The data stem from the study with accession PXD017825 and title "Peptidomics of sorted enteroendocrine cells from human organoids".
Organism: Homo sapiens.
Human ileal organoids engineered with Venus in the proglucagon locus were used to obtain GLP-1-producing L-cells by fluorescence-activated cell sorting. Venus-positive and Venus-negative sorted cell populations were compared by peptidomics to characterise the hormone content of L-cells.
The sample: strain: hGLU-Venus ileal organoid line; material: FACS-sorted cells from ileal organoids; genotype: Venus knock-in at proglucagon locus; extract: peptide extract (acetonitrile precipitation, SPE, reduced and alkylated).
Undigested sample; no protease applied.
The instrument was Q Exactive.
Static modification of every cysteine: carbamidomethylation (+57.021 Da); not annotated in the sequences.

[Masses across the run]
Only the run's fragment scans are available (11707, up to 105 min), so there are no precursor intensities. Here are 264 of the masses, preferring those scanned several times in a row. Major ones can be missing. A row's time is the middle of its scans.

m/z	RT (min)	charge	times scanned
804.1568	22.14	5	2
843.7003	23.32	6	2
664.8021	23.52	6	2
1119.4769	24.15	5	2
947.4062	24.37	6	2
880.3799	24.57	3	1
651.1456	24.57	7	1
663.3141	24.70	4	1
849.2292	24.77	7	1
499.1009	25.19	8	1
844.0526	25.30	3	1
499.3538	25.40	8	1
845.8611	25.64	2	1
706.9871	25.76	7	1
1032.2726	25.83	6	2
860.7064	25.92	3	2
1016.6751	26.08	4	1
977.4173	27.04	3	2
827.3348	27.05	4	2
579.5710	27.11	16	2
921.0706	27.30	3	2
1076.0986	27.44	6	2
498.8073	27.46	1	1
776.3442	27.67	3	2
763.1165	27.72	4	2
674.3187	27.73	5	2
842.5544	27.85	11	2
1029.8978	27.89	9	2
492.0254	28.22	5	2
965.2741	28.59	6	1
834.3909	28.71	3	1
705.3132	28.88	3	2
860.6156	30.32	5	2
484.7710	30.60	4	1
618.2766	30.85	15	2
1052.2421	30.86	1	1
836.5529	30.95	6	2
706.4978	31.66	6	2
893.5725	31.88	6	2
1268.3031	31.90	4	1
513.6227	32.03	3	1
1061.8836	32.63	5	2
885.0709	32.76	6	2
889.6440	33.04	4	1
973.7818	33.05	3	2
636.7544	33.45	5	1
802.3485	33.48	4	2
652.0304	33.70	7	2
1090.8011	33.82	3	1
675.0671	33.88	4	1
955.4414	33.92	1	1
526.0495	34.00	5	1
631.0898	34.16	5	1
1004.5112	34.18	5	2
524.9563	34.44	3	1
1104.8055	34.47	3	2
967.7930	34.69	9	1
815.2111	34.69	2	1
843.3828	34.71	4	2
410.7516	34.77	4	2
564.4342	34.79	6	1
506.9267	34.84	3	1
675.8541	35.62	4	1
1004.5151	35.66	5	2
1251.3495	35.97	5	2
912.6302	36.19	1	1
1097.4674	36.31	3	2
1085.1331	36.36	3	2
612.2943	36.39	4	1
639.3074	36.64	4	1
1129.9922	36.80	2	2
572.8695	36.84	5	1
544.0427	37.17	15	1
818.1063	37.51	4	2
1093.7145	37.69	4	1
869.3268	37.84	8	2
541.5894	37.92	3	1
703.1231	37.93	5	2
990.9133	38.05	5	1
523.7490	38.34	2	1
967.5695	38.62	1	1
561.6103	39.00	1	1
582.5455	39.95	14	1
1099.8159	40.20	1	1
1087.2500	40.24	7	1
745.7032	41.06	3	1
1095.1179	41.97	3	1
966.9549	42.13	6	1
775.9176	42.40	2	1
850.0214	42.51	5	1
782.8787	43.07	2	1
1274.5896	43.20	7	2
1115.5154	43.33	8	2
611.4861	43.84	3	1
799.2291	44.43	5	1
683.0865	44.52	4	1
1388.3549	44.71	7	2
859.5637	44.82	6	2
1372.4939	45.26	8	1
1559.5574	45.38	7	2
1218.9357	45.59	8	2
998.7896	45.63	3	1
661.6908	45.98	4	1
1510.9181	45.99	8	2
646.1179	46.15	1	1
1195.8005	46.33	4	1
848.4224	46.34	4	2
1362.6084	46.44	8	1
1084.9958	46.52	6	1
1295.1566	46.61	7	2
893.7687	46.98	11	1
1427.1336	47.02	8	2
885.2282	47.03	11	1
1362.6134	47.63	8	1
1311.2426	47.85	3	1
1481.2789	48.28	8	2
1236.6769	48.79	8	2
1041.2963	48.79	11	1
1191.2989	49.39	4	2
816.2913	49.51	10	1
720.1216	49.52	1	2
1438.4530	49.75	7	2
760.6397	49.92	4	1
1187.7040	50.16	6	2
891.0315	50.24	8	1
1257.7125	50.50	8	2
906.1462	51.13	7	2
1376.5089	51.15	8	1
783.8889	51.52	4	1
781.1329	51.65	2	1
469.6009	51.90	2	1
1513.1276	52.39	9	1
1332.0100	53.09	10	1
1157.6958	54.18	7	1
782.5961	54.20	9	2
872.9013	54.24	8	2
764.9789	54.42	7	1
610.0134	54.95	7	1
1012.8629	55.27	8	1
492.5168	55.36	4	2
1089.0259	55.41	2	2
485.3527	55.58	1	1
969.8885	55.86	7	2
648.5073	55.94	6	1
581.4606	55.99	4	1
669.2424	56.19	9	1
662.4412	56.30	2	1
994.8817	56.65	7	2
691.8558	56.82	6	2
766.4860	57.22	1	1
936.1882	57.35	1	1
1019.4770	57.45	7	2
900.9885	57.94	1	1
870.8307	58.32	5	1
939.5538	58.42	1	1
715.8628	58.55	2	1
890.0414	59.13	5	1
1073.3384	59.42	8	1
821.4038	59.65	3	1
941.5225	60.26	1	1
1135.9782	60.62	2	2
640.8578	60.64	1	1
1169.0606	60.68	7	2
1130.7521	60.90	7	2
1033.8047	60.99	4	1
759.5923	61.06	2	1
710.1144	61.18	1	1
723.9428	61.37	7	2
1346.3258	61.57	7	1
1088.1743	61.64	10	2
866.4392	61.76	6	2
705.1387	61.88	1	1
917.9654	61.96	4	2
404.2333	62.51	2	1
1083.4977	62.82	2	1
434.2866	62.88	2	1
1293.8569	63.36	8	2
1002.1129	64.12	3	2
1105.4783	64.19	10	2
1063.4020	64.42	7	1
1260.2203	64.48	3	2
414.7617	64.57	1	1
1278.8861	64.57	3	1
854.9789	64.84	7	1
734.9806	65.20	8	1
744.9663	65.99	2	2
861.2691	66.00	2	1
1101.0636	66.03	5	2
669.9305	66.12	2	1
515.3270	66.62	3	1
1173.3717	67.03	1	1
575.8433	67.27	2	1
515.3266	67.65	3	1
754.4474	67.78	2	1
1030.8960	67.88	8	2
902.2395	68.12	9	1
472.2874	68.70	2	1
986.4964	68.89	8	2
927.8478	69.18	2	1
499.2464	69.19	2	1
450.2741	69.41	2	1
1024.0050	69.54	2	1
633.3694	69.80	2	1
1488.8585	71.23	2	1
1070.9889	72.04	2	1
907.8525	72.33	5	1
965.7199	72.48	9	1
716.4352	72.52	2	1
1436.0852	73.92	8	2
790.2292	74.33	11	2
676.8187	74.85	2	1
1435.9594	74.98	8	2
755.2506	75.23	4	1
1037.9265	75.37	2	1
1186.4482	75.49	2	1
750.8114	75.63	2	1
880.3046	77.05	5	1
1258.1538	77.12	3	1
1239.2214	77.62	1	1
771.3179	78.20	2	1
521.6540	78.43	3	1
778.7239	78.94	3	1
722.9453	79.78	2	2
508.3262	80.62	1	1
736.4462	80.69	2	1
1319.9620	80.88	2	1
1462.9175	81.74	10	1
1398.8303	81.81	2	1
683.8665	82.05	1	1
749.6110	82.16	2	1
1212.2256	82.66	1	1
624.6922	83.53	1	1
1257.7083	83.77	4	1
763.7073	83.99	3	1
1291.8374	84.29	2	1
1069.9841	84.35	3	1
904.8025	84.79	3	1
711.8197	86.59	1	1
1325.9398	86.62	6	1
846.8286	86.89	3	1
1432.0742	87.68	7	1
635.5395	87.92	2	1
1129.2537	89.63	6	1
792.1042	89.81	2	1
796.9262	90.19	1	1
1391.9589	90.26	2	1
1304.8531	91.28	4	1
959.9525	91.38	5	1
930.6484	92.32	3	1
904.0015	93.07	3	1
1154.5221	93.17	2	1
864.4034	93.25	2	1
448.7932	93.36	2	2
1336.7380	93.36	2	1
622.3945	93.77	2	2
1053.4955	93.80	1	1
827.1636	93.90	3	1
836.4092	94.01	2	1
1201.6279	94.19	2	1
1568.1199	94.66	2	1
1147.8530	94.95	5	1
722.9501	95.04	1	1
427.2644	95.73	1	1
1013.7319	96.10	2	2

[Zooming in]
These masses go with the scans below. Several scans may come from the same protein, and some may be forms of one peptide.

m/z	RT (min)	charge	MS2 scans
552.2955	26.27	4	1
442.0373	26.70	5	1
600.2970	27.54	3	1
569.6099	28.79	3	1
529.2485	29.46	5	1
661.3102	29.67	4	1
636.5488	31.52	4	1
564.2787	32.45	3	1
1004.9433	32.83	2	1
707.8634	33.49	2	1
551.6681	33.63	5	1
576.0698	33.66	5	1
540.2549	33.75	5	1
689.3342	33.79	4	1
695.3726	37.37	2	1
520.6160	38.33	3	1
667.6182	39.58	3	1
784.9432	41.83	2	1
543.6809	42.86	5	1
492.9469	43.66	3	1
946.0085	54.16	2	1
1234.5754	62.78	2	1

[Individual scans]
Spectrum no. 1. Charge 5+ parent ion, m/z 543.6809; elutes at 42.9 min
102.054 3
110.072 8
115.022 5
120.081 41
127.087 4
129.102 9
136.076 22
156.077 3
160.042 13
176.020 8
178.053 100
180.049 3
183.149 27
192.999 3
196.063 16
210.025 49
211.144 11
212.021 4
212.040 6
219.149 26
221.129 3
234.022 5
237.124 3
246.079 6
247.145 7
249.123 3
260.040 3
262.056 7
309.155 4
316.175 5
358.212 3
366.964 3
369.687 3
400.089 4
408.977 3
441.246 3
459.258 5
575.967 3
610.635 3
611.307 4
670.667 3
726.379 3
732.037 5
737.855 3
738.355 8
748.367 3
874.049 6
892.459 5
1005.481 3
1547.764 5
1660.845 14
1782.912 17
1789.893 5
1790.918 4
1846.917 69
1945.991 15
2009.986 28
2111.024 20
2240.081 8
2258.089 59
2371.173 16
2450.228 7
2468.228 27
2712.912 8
What each peak is: y_12 (1547.764); y_13 +L (1660.845); y_14 +E (1789.893); y_15 +G (1846.917); y_16 +Y (2009.986); y_16 2+ (1005.481); y_16 3+ (670.667); y_17 +T (2111.024); y_18 +F (2258.089); y_19 +I (2371.173); y_20 +P (2468.228); b_2 +FV (247.145); b_12 2+ (726.379); y_15-CH4SO (1782.912); y_16-CH4SO (1945.991); y_18-H2O (2240.081); y_20-H2O (2450.228); a_2 (219.149); internal PI-CO (183.149); internal PI (211.144); internal FT-CO (221.129); internal FT (249.123); internal PIF (358.212); internal PIFT (459.258); immonium E (102.054); immonium F (120.081); immonium Y (136.076)
Rank 1: FVPIFTYGELQRM(ox)QEKERNKGQ
Match probability: 0.90
Could also be: n/a
Source protein: Promotilin (MLN, P12872)

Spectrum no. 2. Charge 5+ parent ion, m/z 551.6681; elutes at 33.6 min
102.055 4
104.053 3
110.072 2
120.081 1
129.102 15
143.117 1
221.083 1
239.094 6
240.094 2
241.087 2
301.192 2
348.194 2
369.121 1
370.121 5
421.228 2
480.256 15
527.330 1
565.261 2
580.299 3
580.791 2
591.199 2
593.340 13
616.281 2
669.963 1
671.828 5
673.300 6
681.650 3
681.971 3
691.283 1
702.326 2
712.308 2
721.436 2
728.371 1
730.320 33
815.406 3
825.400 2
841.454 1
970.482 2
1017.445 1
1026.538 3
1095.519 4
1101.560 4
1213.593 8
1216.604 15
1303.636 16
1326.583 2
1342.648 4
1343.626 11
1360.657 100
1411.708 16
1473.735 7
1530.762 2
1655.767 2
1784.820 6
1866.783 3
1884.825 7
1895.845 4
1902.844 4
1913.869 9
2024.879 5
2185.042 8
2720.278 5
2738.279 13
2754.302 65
What each peak is: y_4 (480.256); y_5 +L (593.340); y_6 +K (721.436); y_9 +SSM (1026.538); y_12 +NRD (1411.708); y_14 +ED (1655.767); y_15 +E (1784.820); y_16 +E (1913.869); b_4 (527.330); b_7 +GQE (841.454); b_7 2+ (421.228); b_16 (1902.844); b_17 2+ +M (1017.445); y_16-H2O (1895.845); y_17-H2O (2024.879); b_6-NH3 2+ (348.194); b_11-NH3 (1326.583); b_16-H2O (1884.825); parent (2754.302); immonium E (102.055); immonium M (104.053); immonium F (120.081)
Rank 1: KRLEGQEEEEDNRDSSMKLSFRA
Match probability: 0.99
Could also be: n/a
Source protein: Chromogranin-A (CHGA, P10645)

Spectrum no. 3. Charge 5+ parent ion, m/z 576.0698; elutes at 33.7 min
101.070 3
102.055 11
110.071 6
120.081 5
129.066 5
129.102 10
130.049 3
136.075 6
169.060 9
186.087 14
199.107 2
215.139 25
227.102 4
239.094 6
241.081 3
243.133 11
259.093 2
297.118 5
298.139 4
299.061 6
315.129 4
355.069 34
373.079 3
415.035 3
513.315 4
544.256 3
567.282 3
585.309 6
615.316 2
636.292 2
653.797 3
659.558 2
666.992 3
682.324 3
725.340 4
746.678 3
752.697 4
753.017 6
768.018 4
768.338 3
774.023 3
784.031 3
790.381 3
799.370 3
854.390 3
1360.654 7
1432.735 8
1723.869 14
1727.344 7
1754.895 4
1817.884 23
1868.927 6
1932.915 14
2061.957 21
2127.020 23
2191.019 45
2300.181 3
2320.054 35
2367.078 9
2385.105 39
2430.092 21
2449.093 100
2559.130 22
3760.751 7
What each peak is: y_12 (1432.735); y_15 +NRD (1817.884); y_16 +D (1932.915); y_17 +E (2061.957); y_18 +E (2191.019); y_19 +E (2320.054); y_19 3+ (774.023); y_20 +E (2449.093); b_2 +LE (243.133); y_16-CH4SO (1868.927); y_18-CH4SO (2127.020); y_20-CH4SO (2385.105); y_21-H2O (2559.130); a_2 (215.139); internal GQ (186.087); internal EE-H2O (241.081); internal EE (259.093); internal EGQ-H2O (297.118); internal EGQ (315.129); immonium Q (101.070); immonium E (102.055); immonium F (120.081); immonium Y (136.075)
Rank 1: LEGQEEEEDNRDSSM(ox)KLSFRARAY
Match probability: 0.90
Could also be: n/a
Source protein: Chromogranin-A (CHGA, P10645)

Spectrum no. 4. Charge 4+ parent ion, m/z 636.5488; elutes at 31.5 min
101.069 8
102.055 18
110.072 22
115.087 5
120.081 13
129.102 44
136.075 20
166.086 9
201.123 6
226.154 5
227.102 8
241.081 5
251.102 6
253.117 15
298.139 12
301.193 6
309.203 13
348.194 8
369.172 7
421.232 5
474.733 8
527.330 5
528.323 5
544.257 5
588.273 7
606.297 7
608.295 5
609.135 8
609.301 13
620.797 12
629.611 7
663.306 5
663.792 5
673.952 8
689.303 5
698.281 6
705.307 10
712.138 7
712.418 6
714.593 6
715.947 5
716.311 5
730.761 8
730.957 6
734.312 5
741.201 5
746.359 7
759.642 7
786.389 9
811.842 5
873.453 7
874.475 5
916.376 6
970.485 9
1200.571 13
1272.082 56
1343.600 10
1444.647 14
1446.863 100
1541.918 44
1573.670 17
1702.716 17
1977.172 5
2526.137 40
Against scan 2, this peptide measures about 211.14 Da lighter. The peaks in common include scan 2's b_4 and b_7 2+. Shifted by that mass: that scan's y_12 to 1200.571 (y_10 here), y_14 to 1444.647 (y_12 here), y_15 to 1573.670 (y_13 here), y_16 to 1702.716 (y_14 here).
What each peak is: y_1 +F (166.086); y_2 +S (253.117); y_10 (1200.571); y_12 +ED (1444.647); y_13 +E (1573.670); y_14 +E (1702.716); y_15 2+ +E (916.376); b_4 (527.330); b_6 +GQ (712.418); b_7 2+ +E (421.232); b_8 +E (970.485); b_11 +EED (1343.600); y_3-H2O (348.194); b_11-H2O 2+ (663.306); b_11-NH3 2+ (663.792); parent 2+ (1272.082); immonium Q (101.069); immonium E (102.055); immonium F (120.081)
Rank 1: KRLEGQEEEEDNRDSSM(ox)KLSF
Match probability: 0.90
Could also be: n/a
Source protein: Chromogranin-A (CHGA, P10645)

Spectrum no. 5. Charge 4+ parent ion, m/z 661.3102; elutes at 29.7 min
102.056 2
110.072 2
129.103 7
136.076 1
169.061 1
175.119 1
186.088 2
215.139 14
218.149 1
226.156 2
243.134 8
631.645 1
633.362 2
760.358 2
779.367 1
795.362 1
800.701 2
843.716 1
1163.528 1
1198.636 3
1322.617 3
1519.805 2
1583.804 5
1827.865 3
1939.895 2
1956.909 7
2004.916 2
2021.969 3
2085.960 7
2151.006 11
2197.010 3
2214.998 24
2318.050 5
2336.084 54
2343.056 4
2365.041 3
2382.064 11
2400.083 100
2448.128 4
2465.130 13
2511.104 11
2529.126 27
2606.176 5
Against scan 3, the neutral mass is about 234.10 Da lighter. The peaks in common include that scan's b_2. Shifted by that mass: scan 3's y_12 to 1198.636 (y_10 here), y_15 to 1583.804 (y_13 here), y_17 to 1827.865 (y_15 here), y_18 to 1956.909 (y_16 here), y_19 to 2085.960 (y_17 here).
What each peak is: y_1 +R (175.119); y_10 (1198.636); y_13 +NRD (1583.804); y_15 +ED (1827.865); y_16 +E (1956.909); y_17 +E (2085.960); y_18 +E (2214.998); y_19 +Q (2343.056); y_20 +G (2400.083); y_20 3+ (800.701); y_21 +E (2529.126); y_21 3+ (843.716); b_2 +LE (243.134); y_13-CH4SO (1519.805); y_16-NH3 (1939.895); y_17-CH4SO (2021.969); y_18-CH4SO (2151.006); y_18-H2O (2197.010); y_19-NH3 2+ (1163.528); y_20-CH4SO (2336.084); y_20-H2O (2382.064); y_21-CH4SO (2465.130); y_21-H2O (2511.104); a_2 (215.139); internal GQ (186.088); immonium E (102.056)
Rank 1: LEGQEEEEDNRDSSM(ox)KLSFRAR
Match probability: 0.90
Could also be: n/a
Source protein: Chromogranin-A (CHGA, P10645)

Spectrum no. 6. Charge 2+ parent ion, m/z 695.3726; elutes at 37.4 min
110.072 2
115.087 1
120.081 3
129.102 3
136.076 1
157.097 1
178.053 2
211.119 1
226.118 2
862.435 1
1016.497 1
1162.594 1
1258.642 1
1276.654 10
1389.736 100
What each peak is: y_11 (1162.594); b_12 (1258.642); b_2-NH3 (211.119); b_8-NH3 (862.435); b_10-NH3 (1016.497); parent (1389.736); immonium F (120.081); immonium Y (136.076)
Rank 1: ARAYGFRGPGPQL
Match probability: 0.60
Could also be: n/a
Source protein: Chromogranin-A (CHGA, P10645), if the peptide is right

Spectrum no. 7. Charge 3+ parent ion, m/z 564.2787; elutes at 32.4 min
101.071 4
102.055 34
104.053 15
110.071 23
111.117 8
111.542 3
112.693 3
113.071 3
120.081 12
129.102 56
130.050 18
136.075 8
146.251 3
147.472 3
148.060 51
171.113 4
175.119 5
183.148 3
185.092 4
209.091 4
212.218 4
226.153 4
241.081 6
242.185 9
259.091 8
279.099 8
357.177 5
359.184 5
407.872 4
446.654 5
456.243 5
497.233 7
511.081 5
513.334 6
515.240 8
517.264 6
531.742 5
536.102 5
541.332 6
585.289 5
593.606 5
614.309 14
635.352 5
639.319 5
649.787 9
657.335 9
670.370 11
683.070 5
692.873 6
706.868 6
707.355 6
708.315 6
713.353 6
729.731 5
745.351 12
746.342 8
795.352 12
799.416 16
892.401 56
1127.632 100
What each peak is: y_1 +E (148.060); y_2 +M (279.099); y_6 (708.315); y_7 +S (795.352); y_8 +P (892.401); b_2 +LK (242.185); b_5 +EAV (541.332); b_6 +E (670.370); b_7 +E (799.416); b_12 2+ (657.335); b_13 2+ +V (706.868); y_1-H2O (130.050); a_5 (513.334); internal PSSKD (515.240); internal PSSKDV (614.309); immonium E (102.055); immonium M (104.053)
Rank 1: LKEAVEEPSSKDVME
Match probability: 0.99
Could also be: n/a
Source protein: Chromogranin-A (CHGA, P10645)

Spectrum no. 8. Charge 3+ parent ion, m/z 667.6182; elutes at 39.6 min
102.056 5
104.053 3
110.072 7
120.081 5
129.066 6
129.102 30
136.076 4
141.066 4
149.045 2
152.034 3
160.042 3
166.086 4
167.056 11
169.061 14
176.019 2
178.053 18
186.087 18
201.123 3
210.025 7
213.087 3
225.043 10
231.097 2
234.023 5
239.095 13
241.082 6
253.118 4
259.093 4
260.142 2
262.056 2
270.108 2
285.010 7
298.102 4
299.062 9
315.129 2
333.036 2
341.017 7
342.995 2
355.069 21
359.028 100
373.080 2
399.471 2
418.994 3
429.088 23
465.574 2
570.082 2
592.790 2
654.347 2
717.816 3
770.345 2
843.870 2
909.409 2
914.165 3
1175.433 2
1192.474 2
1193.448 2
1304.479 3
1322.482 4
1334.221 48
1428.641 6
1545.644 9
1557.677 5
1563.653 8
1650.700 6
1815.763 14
What each peak is: y_1 +F (166.086); y_2 +S (253.118); y_10 2+ (592.790); y_12 +ED (1428.641); y_13 +E (1557.677); y_14 2+ +E (843.870); y_15 +E (1815.763); b_2 +GQ (186.087); b_3 +E (315.129); y_13-H2O 2+ (770.345); b_2-NH3 (169.061); b_3-NH3 (298.102); immonium E (102.056); immonium M (104.053); immonium F (120.081)
Rank 1: GQEEEEDNRDSSMKLSF
Match probability: 0.90
Could also be: n/a
Source protein: Chromogranin-A (CHGA, P10645)

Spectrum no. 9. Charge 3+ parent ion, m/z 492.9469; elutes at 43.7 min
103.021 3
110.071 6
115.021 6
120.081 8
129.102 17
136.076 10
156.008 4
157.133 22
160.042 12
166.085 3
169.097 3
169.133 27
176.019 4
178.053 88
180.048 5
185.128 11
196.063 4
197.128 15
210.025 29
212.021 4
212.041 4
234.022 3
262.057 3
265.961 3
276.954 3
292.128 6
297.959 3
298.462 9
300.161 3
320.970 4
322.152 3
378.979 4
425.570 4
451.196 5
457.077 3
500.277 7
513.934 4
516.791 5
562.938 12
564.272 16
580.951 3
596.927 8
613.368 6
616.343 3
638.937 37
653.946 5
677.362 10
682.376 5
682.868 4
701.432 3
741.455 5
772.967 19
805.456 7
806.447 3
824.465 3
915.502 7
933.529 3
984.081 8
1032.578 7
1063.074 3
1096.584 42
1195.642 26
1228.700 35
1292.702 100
What each peak is: y_2 +RM(ox) (322.152); y_3 +E (451.196); y_4 +L (564.272); y_5 +L (677.362); y_6 +K (805.456); y_7 +Q (933.529); y_8 +Y (1096.584); y_9 +V (1195.642); y_10 +P (1292.702); y_11 2+ +A (682.376); b_2 +LA (185.128); y_4-CH4SO (500.277); y_5-CH4SO (613.368); y_6-CH4SO (741.455); y_7-H2O (915.502); y_8-CH4SO (1032.578); y_10-CH4SO (1228.700); a_2 (157.133); internal PVYQK (616.343); immonium Y (136.076)
Rank 1: LAPVYQKLLERM(ox)
Match probability: 0.99
Could also be: n/a
Source protein: Transforming growth factor-beta-induced protein ig-h3 (TGFBI, Q15582)

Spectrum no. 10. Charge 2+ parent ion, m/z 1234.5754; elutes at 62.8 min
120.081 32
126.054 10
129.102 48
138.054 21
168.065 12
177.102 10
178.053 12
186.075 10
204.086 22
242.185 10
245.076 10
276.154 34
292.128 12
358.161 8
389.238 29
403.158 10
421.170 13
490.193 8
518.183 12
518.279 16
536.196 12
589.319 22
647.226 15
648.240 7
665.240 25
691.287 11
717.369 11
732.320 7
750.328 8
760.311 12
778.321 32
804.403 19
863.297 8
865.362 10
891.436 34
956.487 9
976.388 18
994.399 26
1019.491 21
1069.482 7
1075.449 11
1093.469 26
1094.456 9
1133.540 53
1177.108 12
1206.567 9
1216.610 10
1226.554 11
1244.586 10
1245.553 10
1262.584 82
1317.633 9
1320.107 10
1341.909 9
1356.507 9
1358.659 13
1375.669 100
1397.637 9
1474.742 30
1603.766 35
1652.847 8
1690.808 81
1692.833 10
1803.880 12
What each peak is: y_2 +KE (276.154); y_3 +L (389.238); y_4 +E (518.279); y_5 +A (589.319); y_6 +Q (717.369); y_7 +S (804.403); y_8 +S (891.436); y_9 +Q (1019.491); y_10 +N (1133.540); y_11 +E (1262.584); y_12 +L (1375.669); y_13 +V (1474.742); y_14 +E (1603.766); y_15 +S (1690.808); y_16 +L (1803.880); b_3 +SGF (292.128); b_4 +E (421.170); b_5 +D (536.196); b_6 +E (665.240); b_7 +L (778.321); b_8 +S (865.362); b_9 +E (994.399); b_10 +V (1093.469); b_11 +L (1206.567); y_11-H2O (1244.586); y_11-NH3 (1245.553); y_12-NH3 (1358.659); b_4-H2O (403.158); b_5-H2O (518.183); b_6-H2O (647.226); b_7-H2O (760.311); b_9-H2O (976.388); b_10-H2O (1075.449); a_7 (750.328); internal LK (242.185); internal ED (245.076); internal DEL (358.161); immonium F (120.081)
Rank 1: SGFEDELSEVLENQSSQAELKE
Match probability: 0.99
Could also be: n/a
Source protein: Chromogranin-A (CHGA, P10645)

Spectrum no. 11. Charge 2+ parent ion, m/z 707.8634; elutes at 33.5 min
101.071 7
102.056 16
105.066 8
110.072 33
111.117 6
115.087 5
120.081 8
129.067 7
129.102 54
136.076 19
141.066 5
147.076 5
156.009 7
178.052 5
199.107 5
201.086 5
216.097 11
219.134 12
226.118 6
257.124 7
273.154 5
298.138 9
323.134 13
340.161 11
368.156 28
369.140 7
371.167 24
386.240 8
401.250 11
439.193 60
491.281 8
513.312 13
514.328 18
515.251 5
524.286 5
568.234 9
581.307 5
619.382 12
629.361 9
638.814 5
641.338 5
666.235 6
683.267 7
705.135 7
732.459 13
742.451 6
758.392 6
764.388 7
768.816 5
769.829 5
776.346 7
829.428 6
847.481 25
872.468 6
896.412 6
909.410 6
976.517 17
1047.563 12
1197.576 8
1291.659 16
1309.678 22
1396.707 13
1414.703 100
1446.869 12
What each peak is: y_2 +LS (219.134); y_5 +SGK (491.281); y_6 +K (619.382); y_7 +I (732.459); y_8 +D (847.481); y_9 +E (976.517); y_10 +A (1047.563); y_10 2+ (524.286); y_11 2+ +N (581.307); b_4 (368.156); b_5 +A (439.193); b_6 +E (568.234); b_7 +D (683.267); b_13 (1309.678); y_4-H2O (386.240); b_7-NH3 (666.235); b_13-H2O (1291.659); a_3 (226.118); a_4 (340.161); parent (1414.703); internal AAN (257.124); internal KSG (273.154); internal KSGK (401.250); immonium Q (101.071); immonium E (102.056)
Rank 1: (pyro)-QAANAEDIKSGKLS
Match probability: 0.99
Could also be: n/a
Source protein: Nucleobindin-1 (NUCB1, Q02818)

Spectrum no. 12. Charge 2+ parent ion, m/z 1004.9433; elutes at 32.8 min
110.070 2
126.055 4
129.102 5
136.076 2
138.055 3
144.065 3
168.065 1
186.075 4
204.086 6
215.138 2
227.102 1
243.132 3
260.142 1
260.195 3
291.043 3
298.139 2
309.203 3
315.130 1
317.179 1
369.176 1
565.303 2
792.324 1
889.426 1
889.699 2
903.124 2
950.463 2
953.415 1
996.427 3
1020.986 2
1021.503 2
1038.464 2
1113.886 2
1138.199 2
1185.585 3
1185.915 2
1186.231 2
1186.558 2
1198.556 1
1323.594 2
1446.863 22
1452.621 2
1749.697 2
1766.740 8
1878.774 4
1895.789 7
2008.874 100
Against scan 5, the neutral mass is about 633.34 Da lighter. The peaks in common include scan 5's b_2. Shifted by that mass: that scan's y_10 to 565.303 (y_5 here), y_13 to 950.463 (y_8 here), y_16 to 1323.594 (y_11 here), y_17 to 1452.621 (y_12 here), y_20 to 1766.740 (y_15 here).
What each peak is: y_2 +KL (260.195); y_5 +SSM (565.303); y_8 +NRD (950.463); y_11 +EED (1323.594); y_12 +E (1452.621); y_15 +GQE (1766.740); y_16 +E (1895.789); b_2 +LE (243.132); b_15 (1749.697); y_16-NH3 (1878.774); a_2 (215.138); parent-NH3 2+ (996.427); parent (2008.874)
Rank 1: LEGQEEEEDNRDSSMKL
Match probability: 0.90
Could also be: n/a
Source protein: Chromogranin-A (CHGA, P10645)

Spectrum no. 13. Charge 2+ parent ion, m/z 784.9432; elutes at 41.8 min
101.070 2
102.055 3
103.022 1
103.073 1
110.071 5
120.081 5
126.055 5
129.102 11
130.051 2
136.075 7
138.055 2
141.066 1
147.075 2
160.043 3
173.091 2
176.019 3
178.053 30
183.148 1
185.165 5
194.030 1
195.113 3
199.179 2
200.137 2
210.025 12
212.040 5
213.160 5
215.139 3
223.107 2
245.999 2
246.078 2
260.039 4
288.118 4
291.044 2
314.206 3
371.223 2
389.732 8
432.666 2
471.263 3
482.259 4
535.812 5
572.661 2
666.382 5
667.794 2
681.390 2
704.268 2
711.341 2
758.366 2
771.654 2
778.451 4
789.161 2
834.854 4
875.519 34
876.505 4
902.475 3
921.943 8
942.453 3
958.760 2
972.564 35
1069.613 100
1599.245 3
What each peak is: y_4 (471.263); y_7 +PPL (778.451); y_7 2+ (389.732); y_8 +P (875.519); y_9 +P (972.564); y_10 +P (1069.613); b_2 +VL (213.160); b_3 +T (314.206); b_5-H2O (482.259); a_2 (185.165); internal TA (173.091); internal PP (195.113); internal LT (215.139); internal TAD (288.118); immonium E (102.055)
Rank 1: VLTADPPPPPLPAER-(amid)
Match probability: 0.99
Could also be: n/a
Source protein: Beta-1,3-N-acetylglucosaminyltransferase lunatic fringe (LFNG, Q8NES3)

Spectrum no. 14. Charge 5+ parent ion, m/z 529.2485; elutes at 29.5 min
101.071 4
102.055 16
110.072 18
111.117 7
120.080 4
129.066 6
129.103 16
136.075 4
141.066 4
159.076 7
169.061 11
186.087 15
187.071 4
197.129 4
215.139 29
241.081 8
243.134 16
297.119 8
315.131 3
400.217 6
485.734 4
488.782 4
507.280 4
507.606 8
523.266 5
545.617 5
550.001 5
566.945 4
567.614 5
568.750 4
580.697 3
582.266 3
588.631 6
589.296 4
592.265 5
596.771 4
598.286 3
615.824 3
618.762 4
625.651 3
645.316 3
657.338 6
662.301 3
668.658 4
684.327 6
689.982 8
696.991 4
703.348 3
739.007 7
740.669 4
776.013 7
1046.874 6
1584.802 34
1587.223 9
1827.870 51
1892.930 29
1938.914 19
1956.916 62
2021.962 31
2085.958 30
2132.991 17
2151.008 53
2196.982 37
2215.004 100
The same neutral mass as scan 5, at another charge and at about the same time. Shared peaks include scan 5's b_2, y_15, y_16, y_17 and y_18.
What each peak is: y_10 3+ (400.217); y_11 2+ +D (657.338); y_14 3+ +DNR (566.945); y_15 +E (1827.870); y_16 +E (1956.916); y_17 +E (2085.958); y_18 +E (2215.004); y_18 3+ (739.007); b_2 +LE (243.134); y_16-CH4SO (1892.930); y_16-H2O (1938.914); y_17-CH4SO (2021.962); y_18-CH4SO (2151.008); y_18-H2O (2196.982); a_2 (215.139); internal EG-CO (159.076); internal EG-H2O (169.061); internal GQ (186.087); internal EG (187.071); internal EGQ-H2O (297.119); internal EGQ (315.131); immonium Q (101.071); immonium E (102.055); immonium F (120.080)
Rank 1: LEGQEEEEDNRDSSM(ox)KLSFRAR
Match probability: 0.90
Could also be: n/a
Source protein: Chromogranin-A (CHGA, P10645)

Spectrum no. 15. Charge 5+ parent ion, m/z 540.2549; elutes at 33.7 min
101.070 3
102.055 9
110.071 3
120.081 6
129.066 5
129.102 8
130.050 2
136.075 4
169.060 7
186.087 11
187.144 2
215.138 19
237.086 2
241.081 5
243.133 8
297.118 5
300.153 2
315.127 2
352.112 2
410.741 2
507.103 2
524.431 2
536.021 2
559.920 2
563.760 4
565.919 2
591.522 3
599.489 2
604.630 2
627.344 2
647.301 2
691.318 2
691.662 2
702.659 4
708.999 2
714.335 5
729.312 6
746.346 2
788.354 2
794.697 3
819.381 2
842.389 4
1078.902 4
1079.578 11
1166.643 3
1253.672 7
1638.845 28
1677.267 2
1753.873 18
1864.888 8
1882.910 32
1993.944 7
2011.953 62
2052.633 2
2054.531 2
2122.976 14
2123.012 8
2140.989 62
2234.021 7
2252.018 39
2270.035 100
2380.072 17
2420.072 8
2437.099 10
Against scan 12, the neutral mass is about 688.37 Da heavier. Shared peaks include scan 12's b_2. Moved by the same mass: that scan's y_5 to 1253.672 (y_11 here), y_8 to 1638.845 (y_14 here), y_11 to 2011.953 (y_17 here), y_12 to 2140.989 (y_18 here).
What each peak is: y_7 2+ (410.741); y_10 +SMK (1166.643); y_11 +S (1253.672); y_11 2+ (627.344); y_14 +NRD (1638.845); y_15 +D (1753.873); y_16 +E (1882.910); y_17 +E (2011.953); y_18 +E (2140.989); y_18 3+ (714.335); y_19 +E (2270.035); b_2 +LE (243.133); b_3 +G (300.153); y_16-H2O (1864.888); y_17-H2O (1993.944); y_18-H2O (2122.976); y_19-H2O (2252.018); y_20-H2O (2380.072); y_21-H2O (2437.099); a_2 (215.138); internal GQ (186.087); internal EGQ-H2O (297.118); internal EGQ (315.127); immonium Q (101.070); immonium E (102.055); immonium F (120.081)
Rank 1: LEGQEEEEDNRDSSMKLSFRARA
Match probability: 0.99
Could also be: n/a
Source protein: Chromogranin-A (CHGA, P10645)

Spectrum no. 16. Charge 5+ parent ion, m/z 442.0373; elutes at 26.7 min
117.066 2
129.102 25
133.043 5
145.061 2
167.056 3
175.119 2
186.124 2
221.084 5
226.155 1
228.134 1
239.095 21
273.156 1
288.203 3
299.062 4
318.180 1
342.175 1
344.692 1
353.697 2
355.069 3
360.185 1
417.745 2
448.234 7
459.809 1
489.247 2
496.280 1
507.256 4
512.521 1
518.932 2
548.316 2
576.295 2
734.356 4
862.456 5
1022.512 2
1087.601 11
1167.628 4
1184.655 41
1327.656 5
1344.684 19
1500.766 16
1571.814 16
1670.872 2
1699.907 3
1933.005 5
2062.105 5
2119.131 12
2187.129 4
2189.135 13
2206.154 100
What each peak is: y_1 +R (175.119); y_2 +L (288.203); y_3 +C (448.234); y_4 +Q (576.295); y_6 +SA (734.356); y_7 +K (862.456); y_9 +PK (1087.601); y_10 +P (1184.655); y_13 +GVC (1500.766); y_14 +A (1571.814); y_15 +K (1699.907); y_18 +KSF (2062.105); y_19 +G (2119.131); b_2 +SG (145.061); b_3 +K (273.156); b_4 +S (360.185); b_5 +F (507.256); b_6 2+ +K (318.180); b_7 2+ +A (353.697); b_10 +GVC (1022.512); y_10-NH3 (1167.628); y_11-NH3 (1327.656); b_4-H2O (342.175); b_5-H2O (489.247); b_7-H2O 2+ (344.692); a_2 (117.066); parent (2206.154); internal GK (186.124); internal PK (226.155); internal AGV (228.134); immonium C(cam) (133.043)
Rank 1: SGKSFKAGVCPPKKSAQCLR
Match probability: 0.99
Could also be: n/a
Source protein: Antileukoproteinase (SLPI, P03973)

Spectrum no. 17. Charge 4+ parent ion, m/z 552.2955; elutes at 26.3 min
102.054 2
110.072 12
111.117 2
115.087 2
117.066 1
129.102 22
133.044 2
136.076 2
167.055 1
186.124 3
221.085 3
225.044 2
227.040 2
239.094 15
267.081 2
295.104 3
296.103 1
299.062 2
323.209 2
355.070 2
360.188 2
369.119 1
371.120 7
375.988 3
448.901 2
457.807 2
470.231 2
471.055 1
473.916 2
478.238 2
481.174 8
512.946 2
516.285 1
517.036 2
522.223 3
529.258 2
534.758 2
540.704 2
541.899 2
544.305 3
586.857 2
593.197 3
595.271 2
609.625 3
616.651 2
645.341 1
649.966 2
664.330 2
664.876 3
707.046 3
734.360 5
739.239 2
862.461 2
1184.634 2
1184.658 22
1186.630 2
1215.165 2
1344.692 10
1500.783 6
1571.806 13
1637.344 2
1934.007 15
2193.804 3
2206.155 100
Same neutral mass as scan 16, at another charge and at about the same time. Shared peaks include that scan's b_4, y_6, y_7, y_10, y_13 and y_14.
What each peak is: y_6 (734.360); y_7 +K (862.461); y_9 2+ +PK (544.305); y_10 +P (1184.658); y_13 +GVC (1500.783); y_14 +A (1571.806); y_17 +SFK (1934.007); y_17 3+ (645.341); y_19 3+ +GK (707.046); b_4 (360.188); b_13 (1344.692); b_13 3+ (448.901); y_11-NH3 2+ (664.330); a_2 (117.066); parent (2206.155); internal PPK (323.209); immonium C(cam) (133.044)
Rank 1: SGKSFKAGVCPPKKSAQCLR
Match probability: 0.90
Could also be: n/a
Source protein: Antileukoproteinase (SLPI, P03973)

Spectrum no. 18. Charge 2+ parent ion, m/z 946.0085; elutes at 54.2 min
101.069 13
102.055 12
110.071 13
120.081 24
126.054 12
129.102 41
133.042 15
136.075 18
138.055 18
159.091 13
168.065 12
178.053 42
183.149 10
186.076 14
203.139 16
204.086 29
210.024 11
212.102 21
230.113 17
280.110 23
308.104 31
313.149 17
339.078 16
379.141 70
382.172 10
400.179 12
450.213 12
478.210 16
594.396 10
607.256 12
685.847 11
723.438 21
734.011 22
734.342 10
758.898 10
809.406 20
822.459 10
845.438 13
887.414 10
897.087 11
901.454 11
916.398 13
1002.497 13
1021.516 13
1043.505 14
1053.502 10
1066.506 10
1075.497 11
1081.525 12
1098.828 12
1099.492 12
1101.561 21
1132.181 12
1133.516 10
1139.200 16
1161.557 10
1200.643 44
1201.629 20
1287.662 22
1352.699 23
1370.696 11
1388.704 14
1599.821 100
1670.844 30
What each peak is: y_2 +LA (203.139); b_2 +CF (308.104); b_3 +A (379.141); b_4 +V (478.210); b_5 +E (607.256); b_9 (1002.497); b_10 +V (1101.561); b_11 +V (1200.643); b_12 +S (1287.662); b_13 +T (1388.704); b_14 2+ +Q (758.898); b_15 2+ +T (809.406); b_13-H2O (1370.696); b_13-H2O 2+ (685.847); b_15-H2O (1599.821); b_16-H2O (1670.844); a_1 (133.042); a_2 (280.110); a_4 (450.213); internal TQ-H2O (212.102); internal TQ (230.113); immonium Q (101.069); immonium E (102.055); immonium F (120.081)
Rank 1: CFAVEGPKLVVSTQTALA
Match probability: 0.99
Could also be: n/a
Source protein: Albumin (ALB, P02769, Bos taurus), a common contaminant

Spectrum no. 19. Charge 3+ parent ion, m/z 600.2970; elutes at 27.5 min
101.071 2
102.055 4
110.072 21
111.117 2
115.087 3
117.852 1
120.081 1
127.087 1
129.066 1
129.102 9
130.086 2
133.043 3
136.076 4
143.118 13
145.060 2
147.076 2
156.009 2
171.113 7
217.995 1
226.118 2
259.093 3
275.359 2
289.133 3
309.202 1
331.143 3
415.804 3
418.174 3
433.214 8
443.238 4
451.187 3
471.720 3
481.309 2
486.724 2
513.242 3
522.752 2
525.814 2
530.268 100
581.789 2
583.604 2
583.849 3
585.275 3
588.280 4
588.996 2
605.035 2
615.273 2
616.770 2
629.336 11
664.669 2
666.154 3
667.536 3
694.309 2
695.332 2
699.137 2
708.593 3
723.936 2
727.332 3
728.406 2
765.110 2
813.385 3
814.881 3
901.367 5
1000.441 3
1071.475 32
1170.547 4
What each peak is: y_5 (433.214); y_6 +P (530.268); y_7 +V (629.336); y_8 +V (728.406); y_15 2+ (814.881); b_2 +AV (171.113); b_3 +C (331.143); b_5 +KE (588.280); b_7 +PQ (813.385); b_8 2+ +E (471.720); b_9 +E (1071.475); b_10 +V (1170.547); y_6-NH3 (513.242); a_2 (143.118); internal PQ (226.118); internal EE (259.093); internal CK (289.133); internal CKE (418.174); immonium Q (101.071); immonium E (102.055); immonium C(cam) (133.043)
Rank 1: AVCKEPQEEVVPGGGRS
Match probability: 0.99
Could also be: n/a
Source protein: Tachykinin-3 (TAC3, Q9UHF0)

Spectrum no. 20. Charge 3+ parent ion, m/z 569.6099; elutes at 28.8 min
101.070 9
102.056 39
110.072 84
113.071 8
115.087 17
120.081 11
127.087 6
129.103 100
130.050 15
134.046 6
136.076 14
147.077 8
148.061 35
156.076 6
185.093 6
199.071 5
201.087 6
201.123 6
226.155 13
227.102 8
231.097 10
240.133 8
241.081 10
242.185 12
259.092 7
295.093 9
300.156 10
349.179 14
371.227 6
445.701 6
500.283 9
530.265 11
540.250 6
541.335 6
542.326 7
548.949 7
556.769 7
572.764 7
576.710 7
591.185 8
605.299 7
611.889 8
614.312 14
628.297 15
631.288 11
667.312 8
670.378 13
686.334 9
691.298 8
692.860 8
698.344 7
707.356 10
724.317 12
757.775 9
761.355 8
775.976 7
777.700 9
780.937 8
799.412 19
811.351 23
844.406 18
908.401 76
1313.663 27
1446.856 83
Compared with scan 7, the neutral mass is about 15.99 Da heavier. Recurring here: that scan's b_2, b_5, b_6, b_7 and y_1. Moved by the same mass: that scan's y_2 to 295.093, y_6 to 724.317, y_7 to 811.351, y_8 to 908.401.
What each peak is: y_1 +E (148.061); y_2 +M(ox) (295.093); y_6 (724.317); y_7 +S (811.351); y_8 +P (908.401); b_2 +LK (242.185); b_3 +E (371.227); b_5 +AV (541.335); b_6 +E (670.378); b_7 +E (799.412); b_12 (1313.663); y_1-H2O (130.050); y_2-CH4SO (231.097); y_8-CH4SO (844.406); y_8-H2O 2+ (445.701); b_13-NH3 2+ (698.344); internal EAV (300.156); internal PSSKDV (614.312); immonium E (102.056)
Rank 1: LKEAVEEPSSKDVM(ox)E
Match probability: 0.99
Could also be: n/a
Source protein: Chromogranin-A (CHGA, P10645)

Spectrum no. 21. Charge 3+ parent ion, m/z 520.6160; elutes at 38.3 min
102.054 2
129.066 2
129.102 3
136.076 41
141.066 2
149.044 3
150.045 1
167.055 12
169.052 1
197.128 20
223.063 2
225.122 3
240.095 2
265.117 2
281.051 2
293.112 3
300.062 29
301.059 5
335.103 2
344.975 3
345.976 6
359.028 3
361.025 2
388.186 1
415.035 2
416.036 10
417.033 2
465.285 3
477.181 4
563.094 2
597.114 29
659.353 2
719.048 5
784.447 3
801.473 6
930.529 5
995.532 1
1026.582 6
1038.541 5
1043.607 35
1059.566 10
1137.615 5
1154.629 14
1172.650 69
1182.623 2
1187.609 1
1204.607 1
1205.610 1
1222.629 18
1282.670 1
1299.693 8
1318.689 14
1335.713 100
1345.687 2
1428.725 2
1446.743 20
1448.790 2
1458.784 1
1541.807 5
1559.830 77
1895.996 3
What each peak is: y_6 (801.473); y_7 2+ +K (465.285); y_8 +N (1043.607); y_9 +E (1172.650); y_10 +Y (1335.713); y_11 +L (1448.790); b_2 +(pyro)-QL (225.122); b_3 +Y (388.186); b_11 (1428.725); y_6-NH3 (784.447); y_8-NH3 (1026.582); y_9-H2O (1154.629); y_10-NH3 (1318.689); y_10-H2O 2+ (659.353); a_2 (197.128); parent (1559.830); internal YE-CO (265.117); internal YE (293.112); immonium E (102.054); immonium Y (136.076)
Rank 1: (pyro)-QLYENKPRRPYI
Match probability: 0.99
Could also be: n/a
Source protein: Neurotensin/neuromedin N (NTS, P30990)

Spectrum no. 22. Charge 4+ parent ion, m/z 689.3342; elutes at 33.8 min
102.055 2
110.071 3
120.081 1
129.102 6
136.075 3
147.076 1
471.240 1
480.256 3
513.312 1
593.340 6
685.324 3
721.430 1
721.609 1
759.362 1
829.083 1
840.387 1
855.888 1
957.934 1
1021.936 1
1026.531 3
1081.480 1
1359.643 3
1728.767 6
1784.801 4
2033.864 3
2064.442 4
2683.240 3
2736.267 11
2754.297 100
The same neutral mass as scan 2, at another charge and at about the same time. Shared peaks include that scan's y_4, y_5, y_6, y_9 and y_15.
What each peak is: y_4 (480.256); y_5 +L (593.340); y_6 +K (721.430); y_9 +SSM (1026.531); y_12 3+ +NRD (471.240); y_15 +EED (1784.801); y_17 2+ +EE (1021.936); b_14 (1728.767); b_17 +SSM (2033.864); b_18 2+ +K (1081.480); b_14-H2O 2+ (855.888); parent (2754.297); immonium E (102.055); immonium F (120.081)
Rank 1: KRLEGQEEEEDNRDSSMKLSFRA
Match probability: 0.90
Could also be: n/a
Source protein: Chromogranin-A (CHGA, P10645)

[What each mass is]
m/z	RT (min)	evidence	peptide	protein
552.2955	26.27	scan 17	SGKSFKAGVCPPKKSAQCLR	SLPI
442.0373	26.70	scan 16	SGKSFKAGVCPPKKSAQCLR	SLPI
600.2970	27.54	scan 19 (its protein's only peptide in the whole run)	AVCKEPQEEVVPGGGRS	TAC3 (rests on one peptide)
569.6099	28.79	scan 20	LKEAVEEPSSKDVM(ox)E	CHGA
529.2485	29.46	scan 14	LEGQEEEEDNRDSSM(ox)KLSFRAR	CHGA
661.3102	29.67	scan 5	LEGQEEEEDNRDSSM(ox)KLSFRAR	CHGA
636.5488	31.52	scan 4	KRLEGQEEEEDNRDSSM(ox)KLSF	CHGA
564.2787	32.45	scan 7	LKEAVEEPSSKDVME	CHGA
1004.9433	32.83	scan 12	LEGQEEEEDNRDSSMKL	CHGA
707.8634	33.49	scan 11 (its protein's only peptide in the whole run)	(pyro)-QAANAEDIKSGKLS	NUCB1 (rests on one peptide)
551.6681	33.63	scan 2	KRLEGQEEEEDNRDSSMKLSFRA	CHGA
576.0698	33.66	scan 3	LEGQEEEEDNRDSSM(ox)KLSFRARAY	CHGA
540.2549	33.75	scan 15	LEGQEEEEDNRDSSMKLSFRARA	CHGA
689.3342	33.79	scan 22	KRLEGQEEEEDNRDSSMKLSFRA	CHGA
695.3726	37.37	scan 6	ARAYGFRGPGPQL (uncertain)	CHGA, if the peptide is right
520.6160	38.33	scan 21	(pyro)-QLYENKPRRPYI	NTS
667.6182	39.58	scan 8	GQEEEEDNRDSSMKLSF	CHGA
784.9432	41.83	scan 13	VLTADPPPPPLPAER-(amid)	LFNG
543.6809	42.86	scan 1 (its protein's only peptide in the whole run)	FVPIFTYGELQRM(ox)QEKERNKGQ	MLN (rests on one peptide)
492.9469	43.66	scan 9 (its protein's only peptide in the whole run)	LAPVYQKLLERM(ox)	TGFBI (rests on one peptide)
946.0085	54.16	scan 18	CFAVEGPKLVVSTQTALA	ALB of Bos taurus, a contaminant
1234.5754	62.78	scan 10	SGFEDELSEVLENQSSQAELKE	CHGA

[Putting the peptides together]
- Scans 2, 3, 4, 5, 7, 8, 10, 12, 14, 15, 20 and 22: 9 peptides of Chromogranin-A (CHGA, P10645). These scans cover residues 98-131 and 356-381 of its 457 residues. Scan 6 may belong here too.